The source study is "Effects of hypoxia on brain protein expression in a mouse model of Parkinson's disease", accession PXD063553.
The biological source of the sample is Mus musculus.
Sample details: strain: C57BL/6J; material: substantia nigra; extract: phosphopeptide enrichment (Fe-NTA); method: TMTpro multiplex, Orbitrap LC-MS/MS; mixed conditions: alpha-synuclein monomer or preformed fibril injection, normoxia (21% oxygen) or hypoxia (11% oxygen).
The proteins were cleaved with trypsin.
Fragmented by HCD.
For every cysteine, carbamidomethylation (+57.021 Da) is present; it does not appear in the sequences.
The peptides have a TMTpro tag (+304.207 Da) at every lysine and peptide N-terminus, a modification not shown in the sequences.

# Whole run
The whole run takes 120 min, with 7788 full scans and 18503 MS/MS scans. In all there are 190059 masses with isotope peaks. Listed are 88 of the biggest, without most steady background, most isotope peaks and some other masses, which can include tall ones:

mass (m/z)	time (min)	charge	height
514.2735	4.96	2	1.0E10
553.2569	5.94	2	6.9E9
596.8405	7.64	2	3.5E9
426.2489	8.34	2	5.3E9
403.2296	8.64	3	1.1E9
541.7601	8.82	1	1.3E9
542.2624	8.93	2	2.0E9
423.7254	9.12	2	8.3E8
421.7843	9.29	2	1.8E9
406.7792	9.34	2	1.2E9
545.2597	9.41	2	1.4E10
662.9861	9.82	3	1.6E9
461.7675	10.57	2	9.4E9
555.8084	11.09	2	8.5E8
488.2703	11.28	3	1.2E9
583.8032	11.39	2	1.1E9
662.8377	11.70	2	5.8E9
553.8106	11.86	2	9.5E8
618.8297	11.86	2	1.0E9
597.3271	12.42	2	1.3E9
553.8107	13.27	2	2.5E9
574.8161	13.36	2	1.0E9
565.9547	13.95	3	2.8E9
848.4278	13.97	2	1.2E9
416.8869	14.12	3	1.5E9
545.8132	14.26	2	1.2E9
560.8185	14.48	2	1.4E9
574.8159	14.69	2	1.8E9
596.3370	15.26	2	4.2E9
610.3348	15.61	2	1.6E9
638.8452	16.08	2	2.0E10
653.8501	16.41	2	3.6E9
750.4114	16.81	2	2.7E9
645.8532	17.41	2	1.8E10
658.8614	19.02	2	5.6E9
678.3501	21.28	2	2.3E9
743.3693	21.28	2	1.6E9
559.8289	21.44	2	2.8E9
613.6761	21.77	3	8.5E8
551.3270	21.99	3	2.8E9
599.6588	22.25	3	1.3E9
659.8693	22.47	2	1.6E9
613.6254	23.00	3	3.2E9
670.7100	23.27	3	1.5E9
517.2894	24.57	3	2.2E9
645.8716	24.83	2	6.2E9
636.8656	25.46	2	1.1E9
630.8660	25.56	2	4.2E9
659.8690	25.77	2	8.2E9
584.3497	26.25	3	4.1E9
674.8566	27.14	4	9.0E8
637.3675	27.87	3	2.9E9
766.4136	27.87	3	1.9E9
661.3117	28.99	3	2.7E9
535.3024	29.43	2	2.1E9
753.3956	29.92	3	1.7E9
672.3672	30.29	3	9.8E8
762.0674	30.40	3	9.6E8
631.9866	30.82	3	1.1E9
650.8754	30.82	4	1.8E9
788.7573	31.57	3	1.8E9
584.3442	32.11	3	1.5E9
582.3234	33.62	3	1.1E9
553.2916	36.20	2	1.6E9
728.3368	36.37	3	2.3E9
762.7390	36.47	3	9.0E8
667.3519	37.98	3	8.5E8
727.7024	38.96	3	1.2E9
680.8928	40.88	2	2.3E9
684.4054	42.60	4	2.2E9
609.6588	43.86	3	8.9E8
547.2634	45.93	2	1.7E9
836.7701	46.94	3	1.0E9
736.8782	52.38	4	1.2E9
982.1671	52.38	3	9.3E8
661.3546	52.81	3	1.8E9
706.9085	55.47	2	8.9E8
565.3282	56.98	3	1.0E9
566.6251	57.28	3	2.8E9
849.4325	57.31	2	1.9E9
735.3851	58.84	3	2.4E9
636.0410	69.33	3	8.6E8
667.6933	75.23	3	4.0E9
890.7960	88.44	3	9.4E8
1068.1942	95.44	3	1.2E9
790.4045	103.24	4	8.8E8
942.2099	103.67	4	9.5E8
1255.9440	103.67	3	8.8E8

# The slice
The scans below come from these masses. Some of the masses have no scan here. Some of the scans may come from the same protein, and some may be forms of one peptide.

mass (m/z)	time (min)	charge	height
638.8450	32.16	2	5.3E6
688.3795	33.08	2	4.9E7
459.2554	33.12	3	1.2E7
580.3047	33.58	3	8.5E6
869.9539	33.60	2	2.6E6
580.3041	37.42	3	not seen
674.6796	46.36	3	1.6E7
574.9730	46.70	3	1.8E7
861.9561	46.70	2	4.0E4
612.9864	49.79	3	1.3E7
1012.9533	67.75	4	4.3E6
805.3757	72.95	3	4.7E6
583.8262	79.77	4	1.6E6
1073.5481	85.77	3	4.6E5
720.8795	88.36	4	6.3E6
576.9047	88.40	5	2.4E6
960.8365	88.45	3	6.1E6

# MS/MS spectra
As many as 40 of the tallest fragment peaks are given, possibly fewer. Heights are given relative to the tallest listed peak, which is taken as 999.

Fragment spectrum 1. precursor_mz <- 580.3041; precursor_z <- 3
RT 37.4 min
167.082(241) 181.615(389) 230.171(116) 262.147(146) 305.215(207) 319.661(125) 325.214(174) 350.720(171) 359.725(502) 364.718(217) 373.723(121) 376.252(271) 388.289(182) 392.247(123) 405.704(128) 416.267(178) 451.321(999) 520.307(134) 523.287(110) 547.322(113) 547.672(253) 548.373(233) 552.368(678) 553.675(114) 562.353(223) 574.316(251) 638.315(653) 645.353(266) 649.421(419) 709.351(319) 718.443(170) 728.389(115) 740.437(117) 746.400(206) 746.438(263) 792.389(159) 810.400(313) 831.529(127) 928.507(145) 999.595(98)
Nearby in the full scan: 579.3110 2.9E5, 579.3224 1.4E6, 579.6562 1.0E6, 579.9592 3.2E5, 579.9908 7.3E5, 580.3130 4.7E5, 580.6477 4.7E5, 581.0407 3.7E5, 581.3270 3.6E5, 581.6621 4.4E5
Fragment matches:
m/z 451.321: y(1) +K
m/z 552.368: y(2) +T
m/z 649.421: y(3) +P
m/z 325.214: y(3)++
m/z 376.252: b(1) +A
m/z 523.287: b(2) +M[Oxidation]
m/z 638.315: b(3) +D
m/z 709.351: b(4) +A
m/z 810.400: b(5) +T
m/z 718.443: y(4)-H3PO4
m/z 359.725: y(4)-H3PO4++
m/z 831.529: y(5)-H3PO4
m/z 416.267: y(5)-H3PO4++
m/z 574.316: b(3)-CH4SO
m/z 645.353: b(4)-CH4SO
m/z 746.400: b(5)-CH4SO
m/z 792.389: b(5)-H2O
m/z 305.215: whole tag
Peptide: AM[Oxidation]DATLS[Phospho]PTK
Confidence: 99%
Runners-up: -

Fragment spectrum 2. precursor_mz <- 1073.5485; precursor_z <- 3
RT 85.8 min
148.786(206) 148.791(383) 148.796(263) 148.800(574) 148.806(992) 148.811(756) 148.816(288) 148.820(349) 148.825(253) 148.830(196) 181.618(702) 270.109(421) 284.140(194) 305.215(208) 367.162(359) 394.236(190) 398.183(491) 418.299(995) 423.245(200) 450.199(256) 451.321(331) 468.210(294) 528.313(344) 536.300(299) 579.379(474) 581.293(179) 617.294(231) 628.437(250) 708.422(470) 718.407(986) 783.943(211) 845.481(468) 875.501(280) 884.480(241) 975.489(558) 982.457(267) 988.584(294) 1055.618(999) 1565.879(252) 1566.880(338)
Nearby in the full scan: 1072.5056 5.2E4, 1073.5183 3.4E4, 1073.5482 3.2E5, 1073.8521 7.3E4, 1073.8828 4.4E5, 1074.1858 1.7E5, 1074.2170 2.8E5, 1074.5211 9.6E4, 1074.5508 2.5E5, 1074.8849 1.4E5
Fragment matches:
m/z 451.321: y(1) +K
m/z 579.379: y(2) +Q
m/z 708.422: y(3) +E
m/z 845.481: y(4) +H
m/z 423.245: y(4)++
m/z 1055.618: y(6) +PL
m/z 528.313: y(6)++
m/z 1565.879: y(10)
m/z 536.300: b(3) +SGS
m/z 718.407: b(5)-H3PO4
m/z 975.489: b(7)-H3PO4
m/z 270.109: int PGD
m/z 367.162: int PPGD
m/z 398.183: int PWN
m/z 468.210: int PPGDT
m/z 581.293: int PPGDTL
m/z 305.215: whole tag
m/z 1566.880: y(10) 13C
Peptide: SGSLS[Phospho]PCPPGDTLPWNLPLHEQK
Confidence: 90%
Runners-up: -

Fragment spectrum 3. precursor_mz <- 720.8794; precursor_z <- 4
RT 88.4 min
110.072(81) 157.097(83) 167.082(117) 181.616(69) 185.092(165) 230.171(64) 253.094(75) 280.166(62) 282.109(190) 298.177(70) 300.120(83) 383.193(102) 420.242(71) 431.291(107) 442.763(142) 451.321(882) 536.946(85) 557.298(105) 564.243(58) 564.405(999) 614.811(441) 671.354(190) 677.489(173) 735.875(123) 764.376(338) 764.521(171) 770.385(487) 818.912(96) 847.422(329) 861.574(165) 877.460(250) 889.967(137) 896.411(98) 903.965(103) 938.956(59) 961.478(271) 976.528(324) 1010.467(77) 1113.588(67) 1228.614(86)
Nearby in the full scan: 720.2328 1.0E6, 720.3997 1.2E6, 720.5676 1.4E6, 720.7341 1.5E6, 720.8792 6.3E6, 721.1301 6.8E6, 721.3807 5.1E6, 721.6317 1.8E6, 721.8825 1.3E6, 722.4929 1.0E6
Fragment matches:
m/z 451.321: y(1) +K
m/z 564.405: y(2) +I
m/z 677.489: y(3) +I
m/z 764.521: y(4) +S
m/z 861.574: y(5) +P
m/z 431.291: y(5)++
m/z 420.242: b(1) +D
m/z 764.376: b(4) +TQD
m/z 877.460: b(5) +I
m/z 976.528: b(6) +V
m/z 1113.588: b(7) +H
m/z 557.298: b(7)++
m/z 1228.614: b(8) +D
m/z 614.811: b(8)++
m/z 671.354: b(9)++ +L
m/z 735.875: b(10)++ +E
m/z 896.411: b(13)++ +S[Phospho]PG
m/z 1010.467: b(15)++ +ID
m/z 770.385: b(11)-H3PO4++
m/z 818.912: b(12)-H3PO4++
m/z 847.422: b(13)-H3PO4++
m/z 903.965: b(14)-H3PO4++
m/z 961.478: b(15)-H3PO4++
m/z 157.097: int PS-CO
m/z 167.082: int PS-H2O
m/z 185.092: int PS
m/z 253.094: int HD
m/z 280.166: int PSI-H2O
m/z 282.109: int DPS-H2O
m/z 298.177: int PSI
m/z 300.120: int DPS
m/z 383.193: int PGID
m/z 110.072: immonium H
Peptide: DTQDIVHDLES[Phospho]PGIDPSIIK
Confidence: 99%
Runners-up: -

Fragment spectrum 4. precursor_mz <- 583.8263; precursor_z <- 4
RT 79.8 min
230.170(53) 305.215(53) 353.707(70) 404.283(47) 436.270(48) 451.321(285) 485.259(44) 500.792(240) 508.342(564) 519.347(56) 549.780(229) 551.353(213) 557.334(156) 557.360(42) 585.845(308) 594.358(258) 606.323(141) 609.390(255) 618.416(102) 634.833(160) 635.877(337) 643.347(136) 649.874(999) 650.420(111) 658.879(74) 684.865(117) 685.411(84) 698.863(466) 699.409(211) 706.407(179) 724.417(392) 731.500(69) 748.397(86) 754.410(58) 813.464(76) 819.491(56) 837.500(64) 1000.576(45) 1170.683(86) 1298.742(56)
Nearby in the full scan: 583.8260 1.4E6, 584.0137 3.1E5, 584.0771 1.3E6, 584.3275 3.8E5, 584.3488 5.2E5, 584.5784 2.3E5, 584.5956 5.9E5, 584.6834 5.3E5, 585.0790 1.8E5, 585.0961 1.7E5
Fragment matches:
m/z 451.321: y(1) +K
m/z 508.342: y(2) +G
m/z 609.390: y(3) +T
m/z 724.417: y(4) +D
m/z 837.500: y(5) +L
m/z 485.259: b(5)++
m/z 549.780: b(6)++ +E
m/z 606.323: b(7)++ +L
m/z 634.833: b(8)++ +G
m/z 698.863: b(9)++ +Q
m/z 748.397: b(10)++ +V
m/z 706.407: y(4)-H2O
m/z 353.707: y(4)-H2O++
m/z 819.491: y(5)-H2O
m/z 436.270: b(5)-H3PO4++
m/z 1000.576: b(6)-H3PO4
m/z 500.792: b(6)-H3PO4++
m/z 557.334: b(7)-H3PO4++
m/z 1170.683: b(8)-H3PO4
m/z 585.845: b(8)-H3PO4++
m/z 1298.742: b(9)-H3PO4
m/z 649.874: b(9)-H3PO4++
m/z 699.409: b(10)-H3PO4++
m/z 813.464: b(12)-H3PO4++
m/z 305.215: whole tag
Peptide: S[Phospho]REVLELGQVLDTGK
Confidence: 99%
Runners-up: -

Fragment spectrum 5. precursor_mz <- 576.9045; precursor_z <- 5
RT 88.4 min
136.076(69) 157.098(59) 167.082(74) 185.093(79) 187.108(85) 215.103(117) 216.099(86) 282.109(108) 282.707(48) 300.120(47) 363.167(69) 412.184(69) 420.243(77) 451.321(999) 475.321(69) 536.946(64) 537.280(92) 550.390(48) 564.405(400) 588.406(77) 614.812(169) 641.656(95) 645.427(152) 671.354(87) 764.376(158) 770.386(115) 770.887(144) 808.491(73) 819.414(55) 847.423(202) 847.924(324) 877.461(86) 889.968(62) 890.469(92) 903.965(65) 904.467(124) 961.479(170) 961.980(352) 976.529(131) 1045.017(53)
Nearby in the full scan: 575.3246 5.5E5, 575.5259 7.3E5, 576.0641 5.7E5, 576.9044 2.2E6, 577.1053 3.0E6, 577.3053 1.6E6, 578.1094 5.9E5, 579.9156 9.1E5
Same neutral mass as scan 3, in a different charge state and at about the same time. Shared peaks include that scan's b(1), b(4), b(5), b(6), b(8)++, b(9)++, y(1) and y(2).
Fragment matches:
m/z 451.321: y(1) +K
m/z 564.405: y(2) +I
m/z 282.707: y(2)++
m/z 420.243: b(1) +D
m/z 764.376: b(4) +TQD
m/z 877.461: b(5) +I
m/z 976.529: b(6) +V
m/z 614.812: b(8)++ +HD
m/z 671.354: b(9)++ +L
m/z 770.386: b(11)-H3PO4++
m/z 847.423: b(13)-H3PO4++
m/z 903.965: b(14)-H3PO4++
m/z 961.479: b(15)-H3PO4++
m/z 157.098: int PS-CO
m/z 167.082: int PS-H2O
m/z 185.093: int PS
m/z 282.109: int DPS-H2O
m/z 300.120: int DPS
m/z 770.887: b(11)-H3PO4++ 13C
m/z 847.924: b(13)-H3PO4++ 13C
m/z 904.467: b(14)-H3PO4++ 13C
m/z 961.980: b(15)-H3PO4++ 13C
Peptide: DTQDIVHDLES[Phospho]PGIDPSIIK
Confidence: 99%
Runners-up: -

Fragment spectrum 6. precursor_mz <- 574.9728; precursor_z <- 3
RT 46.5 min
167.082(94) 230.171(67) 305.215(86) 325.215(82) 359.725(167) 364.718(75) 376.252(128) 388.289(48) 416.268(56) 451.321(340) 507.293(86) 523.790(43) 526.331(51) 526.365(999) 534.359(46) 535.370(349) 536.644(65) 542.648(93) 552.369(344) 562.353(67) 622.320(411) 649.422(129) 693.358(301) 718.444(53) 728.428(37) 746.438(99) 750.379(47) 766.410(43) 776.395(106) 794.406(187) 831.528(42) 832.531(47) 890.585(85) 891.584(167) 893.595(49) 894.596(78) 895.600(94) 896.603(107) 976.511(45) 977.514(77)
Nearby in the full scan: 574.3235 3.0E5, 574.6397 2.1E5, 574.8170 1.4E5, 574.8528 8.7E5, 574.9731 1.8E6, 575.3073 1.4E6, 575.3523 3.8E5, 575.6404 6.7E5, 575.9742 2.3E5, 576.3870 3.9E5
Compared with scan 1, this peptide measures about 15.99 Da lighter. The peaks in common include scan 1's b(1), y(1), y(2), y(3) and y(3)++. Moved by the same mass: scan 1's b(2) to 507.293, b(3) to 622.320, b(4) to 693.358, b(5) to 794.406.
Fragment matches:
m/z 451.321: y(1) +K
m/z 552.369: y(2) +T
m/z 649.422: y(3) +P
m/z 325.215: y(3)++
m/z 376.252: b(1) +A
m/z 507.293: b(2) +M
m/z 622.320: b(3) +D
m/z 693.358: b(4) +A
m/z 794.406: b(5) +T
m/z 534.359: y(2)-H2O
m/z 718.444: y(4)-H3PO4
m/z 359.725: y(4)-H3PO4++
m/z 831.528: y(5)-H3PO4
m/z 416.268: y(5)-H3PO4++
m/z 776.395: b(5)-H2O
m/z 976.511: b(7)-H3PO4
m/z 766.410: a(5)
m/z 305.215: whole tag
Peptide: AMDATLS[Phospho]PTK
Confidence: 99%
Runners-up: -

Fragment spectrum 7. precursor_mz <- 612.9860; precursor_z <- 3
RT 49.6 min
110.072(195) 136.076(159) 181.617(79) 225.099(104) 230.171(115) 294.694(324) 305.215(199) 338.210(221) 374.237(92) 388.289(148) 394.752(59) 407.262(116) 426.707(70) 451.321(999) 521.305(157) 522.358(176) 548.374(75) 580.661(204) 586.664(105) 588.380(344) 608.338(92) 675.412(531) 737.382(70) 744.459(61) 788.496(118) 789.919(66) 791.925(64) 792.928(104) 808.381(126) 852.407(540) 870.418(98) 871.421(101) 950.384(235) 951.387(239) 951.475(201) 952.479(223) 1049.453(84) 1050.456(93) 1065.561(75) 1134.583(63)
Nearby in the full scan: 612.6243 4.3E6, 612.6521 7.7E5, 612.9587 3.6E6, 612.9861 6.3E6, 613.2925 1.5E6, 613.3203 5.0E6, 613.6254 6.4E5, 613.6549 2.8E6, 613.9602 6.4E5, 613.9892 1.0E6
Fragment matches:
m/z 451.321: y(1) +K
m/z 588.380: y(2) +H
m/z 294.694: y(2)++
m/z 675.412: y(3) +S
m/z 338.210: y(3)++
m/z 788.496: y(4) +I
m/z 394.752: y(4)++
m/z 950.384: b(5)
m/z 1049.453: b(6) +V
m/z 521.305: b(2)-H3PO4
m/z 608.338: b(3)-H3PO4
m/z 737.382: b(4)-H3PO4
m/z 852.407: b(5)-H3PO4
m/z 951.475: b(6)-H3PO4
m/z 225.099: int SH
m/z 110.072: immonium H
m/z 305.215: whole tag
m/z 951.387: b(5) 13C
m/z 952.479: b(6)-H3PO4 13C
m/z 1050.456: b(6) 13C
Peptide: S[Phospho]FSEDVISHK
Confidence: 90%
Runners-up: SFS[Phospho]EDVISHK, 5%

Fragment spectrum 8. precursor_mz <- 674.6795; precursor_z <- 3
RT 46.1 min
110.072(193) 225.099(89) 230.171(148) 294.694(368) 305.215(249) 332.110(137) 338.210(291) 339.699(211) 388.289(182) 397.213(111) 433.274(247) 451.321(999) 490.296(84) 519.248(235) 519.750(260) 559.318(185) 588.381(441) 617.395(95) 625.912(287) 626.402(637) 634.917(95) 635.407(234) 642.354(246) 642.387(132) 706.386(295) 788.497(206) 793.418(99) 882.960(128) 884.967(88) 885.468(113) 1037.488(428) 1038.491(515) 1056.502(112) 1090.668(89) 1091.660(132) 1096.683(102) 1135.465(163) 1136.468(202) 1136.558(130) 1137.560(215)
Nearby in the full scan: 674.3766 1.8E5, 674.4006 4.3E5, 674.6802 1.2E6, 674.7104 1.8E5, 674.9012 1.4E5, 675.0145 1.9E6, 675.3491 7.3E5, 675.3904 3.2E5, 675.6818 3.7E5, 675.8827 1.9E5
Compared with scan 7, this peptide measures about 185.08 Da heavier. Shared peaks include that scan's y(1), y(2), y(2)++, y(3)++ and y(4). Moved by the same mass: that scan's b(5) to 1135.465 (b(7) here).
Fragment matches:
m/z 451.321: y(1) +K
m/z 588.381: y(2) +H
m/z 294.694: y(2)++
m/z 338.210: y(3)++ +S
m/z 788.497: y(4) +I
m/z 433.274: b(1) +Q
m/z 490.296: b(2) +G
m/z 1135.465: b(7)
m/z 559.318: b(3)-H3PO4
m/z 706.386: b(4)-H3PO4
m/z 793.418: b(5)-H3PO4
m/z 1037.488: b(7)-H3PO4
m/z 1136.558: b(8)-H3PO4
m/z 225.099: int SH
m/z 332.110: int SED
m/z 110.072: immonium H
m/z 305.215: whole tag
m/z 1038.491: b(7)-H3PO4 13C
m/z 1136.468: b(7) 13C
Peptide: QGS[Phospho]FSEDVISHK
Confidence: 90%
Runners-up: QGSFS[Phospho]EDVISHK, 5%

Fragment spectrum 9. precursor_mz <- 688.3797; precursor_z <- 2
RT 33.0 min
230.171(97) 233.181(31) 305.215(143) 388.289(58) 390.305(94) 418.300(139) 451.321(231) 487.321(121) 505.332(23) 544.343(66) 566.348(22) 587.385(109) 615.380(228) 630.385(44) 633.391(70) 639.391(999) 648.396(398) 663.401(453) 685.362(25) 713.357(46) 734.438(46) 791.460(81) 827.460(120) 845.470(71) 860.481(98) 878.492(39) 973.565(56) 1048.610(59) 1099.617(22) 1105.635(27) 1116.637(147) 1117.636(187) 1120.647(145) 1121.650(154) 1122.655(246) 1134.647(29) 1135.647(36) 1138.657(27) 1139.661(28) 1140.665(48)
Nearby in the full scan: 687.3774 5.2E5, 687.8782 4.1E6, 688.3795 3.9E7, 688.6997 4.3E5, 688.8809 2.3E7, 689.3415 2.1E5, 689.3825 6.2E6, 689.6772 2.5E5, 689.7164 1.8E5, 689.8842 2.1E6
Fragment matches:
m/z 451.321: y(1) +K
m/z 566.348: y(2) +D
m/z 663.401: y(3) +P
m/z 734.438: y(4) +A
m/z 791.460: y(5) +G
m/z 418.300: b(1) +I
m/z 713.357: b(4) +S[Phospho]GA
m/z 860.481: y(6)-H3PO4
m/z 487.321: b(2)-H3PO4
m/z 544.343: b(3)-H3PO4
m/z 615.380: b(4)-H3PO4
m/z 827.460: b(6)-H3PO4
m/z 390.305: a(1)
m/z 685.362: a(4)
m/z 639.391: precursor-H3PO4++
m/z 305.215: whole tag
Peptide: IS[Phospho]GAPDK
Confidence: 99%
Runners-up: -

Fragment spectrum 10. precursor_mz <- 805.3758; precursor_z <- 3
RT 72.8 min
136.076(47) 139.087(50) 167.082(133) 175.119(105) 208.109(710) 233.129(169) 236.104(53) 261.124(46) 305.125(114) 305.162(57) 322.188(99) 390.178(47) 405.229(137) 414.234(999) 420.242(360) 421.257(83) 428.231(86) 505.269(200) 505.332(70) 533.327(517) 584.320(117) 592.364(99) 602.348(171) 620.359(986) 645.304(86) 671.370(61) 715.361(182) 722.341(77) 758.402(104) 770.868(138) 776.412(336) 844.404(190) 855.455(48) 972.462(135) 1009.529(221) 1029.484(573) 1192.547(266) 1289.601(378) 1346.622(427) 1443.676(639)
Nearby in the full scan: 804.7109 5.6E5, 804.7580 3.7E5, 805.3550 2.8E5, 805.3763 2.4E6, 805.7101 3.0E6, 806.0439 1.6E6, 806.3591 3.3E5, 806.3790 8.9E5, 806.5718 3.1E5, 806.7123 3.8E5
Fragment matches:
m/z 175.119: y(1) +R
m/z 322.188: y(2) +F
m/z 421.257: y(3) +V
m/z 584.320: y(4) +Y
m/z 715.361: y(5) +M
m/z 844.404: y(6) +E
m/z 972.462: y(7) +Q
m/z 1029.484: y(8) +G
m/z 1192.547: y(9) +Y
m/z 1289.601: y(10) +P
m/z 645.304: y(10)++
m/z 1346.622: y(11) +G
m/z 1443.676: y(12) +P
m/z 722.341: y(12)++
m/z 770.868: y(13)++ +P
m/z 420.242: b(1) +D
m/z 533.327: b(2) +L
m/z 620.359: b(3) +S
m/z 305.162: y(2)-NH3
m/z 602.348: b(3)-H2O
m/z 776.412: b(5)-H3PO4
m/z 505.332: a(2)
m/z 592.364: a(3)
m/z 233.129: int PY-CO
m/z 261.124: int PY
m/z 136.076: immonium Y
Peptide: DLSSS[Phospho]PPGPYGQEMYVFR
Confidence: 80%
Runners-up: DLSS[Phospho]SPPGPYGQEMYVFR, 20%

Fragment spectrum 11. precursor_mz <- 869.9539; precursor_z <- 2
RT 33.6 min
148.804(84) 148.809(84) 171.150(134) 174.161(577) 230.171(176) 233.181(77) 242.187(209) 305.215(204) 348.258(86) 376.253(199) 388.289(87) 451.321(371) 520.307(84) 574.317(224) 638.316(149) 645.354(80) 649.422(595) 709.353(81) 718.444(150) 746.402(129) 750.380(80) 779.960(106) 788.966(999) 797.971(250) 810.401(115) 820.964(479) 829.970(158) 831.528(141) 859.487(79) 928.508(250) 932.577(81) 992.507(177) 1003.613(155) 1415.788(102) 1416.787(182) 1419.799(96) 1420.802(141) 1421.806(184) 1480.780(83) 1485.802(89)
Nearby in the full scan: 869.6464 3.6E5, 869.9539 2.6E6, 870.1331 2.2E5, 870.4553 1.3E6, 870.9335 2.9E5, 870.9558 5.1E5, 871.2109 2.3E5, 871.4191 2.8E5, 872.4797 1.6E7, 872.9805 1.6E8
The same neutral mass as scan 1, in a different charge state, but 4 min earlier. Shared peaks include that scan's b(1), b(3), b(4), b(5), y(1) and y(3).
Fragment matches:
m/z 451.321: y(1) +K
m/z 649.422: y(3) +PT
m/z 376.253: b(1) +A
m/z 638.316: b(3) +M[Oxidation]D
m/z 709.353: b(4) +A
m/z 810.401: b(5) +T
m/z 718.444: y(4)-H3PO4
m/z 831.528: y(5)-H3PO4
m/z 932.577: y(6)-H3PO4
m/z 1003.613: y(7)-H3PO4
m/z 574.317: b(3)-CH4SO
m/z 645.354: b(4)-CH4SO
m/z 746.402: b(5)-CH4SO
m/z 859.487: b(6)-CH4SO
m/z 992.507: b(7)-H3PO4
m/z 348.258: a(1)
m/z 820.964: precursor-H3PO4++
m/z 305.215: whole tag
Peptide: AM[Oxidation]DATLS[Phospho]PTK
Confidence: 99%
Runners-up: -

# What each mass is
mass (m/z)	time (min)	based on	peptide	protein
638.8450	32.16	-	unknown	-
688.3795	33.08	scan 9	IS[Phospho]GAPDK	Mag
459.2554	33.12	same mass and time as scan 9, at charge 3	IS[Phospho]GAPDK	Mag
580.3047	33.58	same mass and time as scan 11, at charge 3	AM[Oxidation]DATLS[Phospho]PTK	Macf1
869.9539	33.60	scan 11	AM[Oxidation]DATLS[Phospho]PTK	Macf1
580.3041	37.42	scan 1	AM[Oxidation]DATLS[Phospho]PTK	Macf1
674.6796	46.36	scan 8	QGS[Phospho]FSEDVISHK (site uncertain)	Macf1
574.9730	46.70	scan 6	AMDATLS[Phospho]PTK	Macf1
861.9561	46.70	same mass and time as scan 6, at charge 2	AMDATLS[Phospho]PTK	Macf1
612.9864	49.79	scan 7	S[Phospho]FSEDVISHK (site uncertain)	Macf1 (or a close relative)
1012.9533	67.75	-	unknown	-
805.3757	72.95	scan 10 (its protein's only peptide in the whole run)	DLSSS[Phospho]PPGPYGQEMYVFR (site uncertain)	Prkab2 (rests on one peptide)
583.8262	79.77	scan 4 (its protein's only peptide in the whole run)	S[Phospho]REVLELGQVLDTGK	Cnpy4 (rests on one peptide)
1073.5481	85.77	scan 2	SGSLS[Phospho]PCPPGDTLPWNLPLHEQK	Macf1
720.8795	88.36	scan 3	DTQDIVHDLES[Phospho]PGIDPSIIK	Macf1
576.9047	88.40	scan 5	DTQDIVHDLES[Phospho]PGIDPSIIK	Macf1
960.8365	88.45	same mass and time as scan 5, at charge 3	DTQDIVHDLES[Phospho]PGIDPSIIK	Macf1

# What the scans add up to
- Scans 1, 2, 3, 5, 6, 7, 8 and 11: 5 peptides of Microtubule-actin cross-linking factor 1, isoforms 1/2/3/4 (Macf1, Q9QXZ0). These scans cover residues 31-53, 3887-3898, 4452-4461 and 5978-5997 of its 7354 residues. 1 of the peptides could also come from a close relative.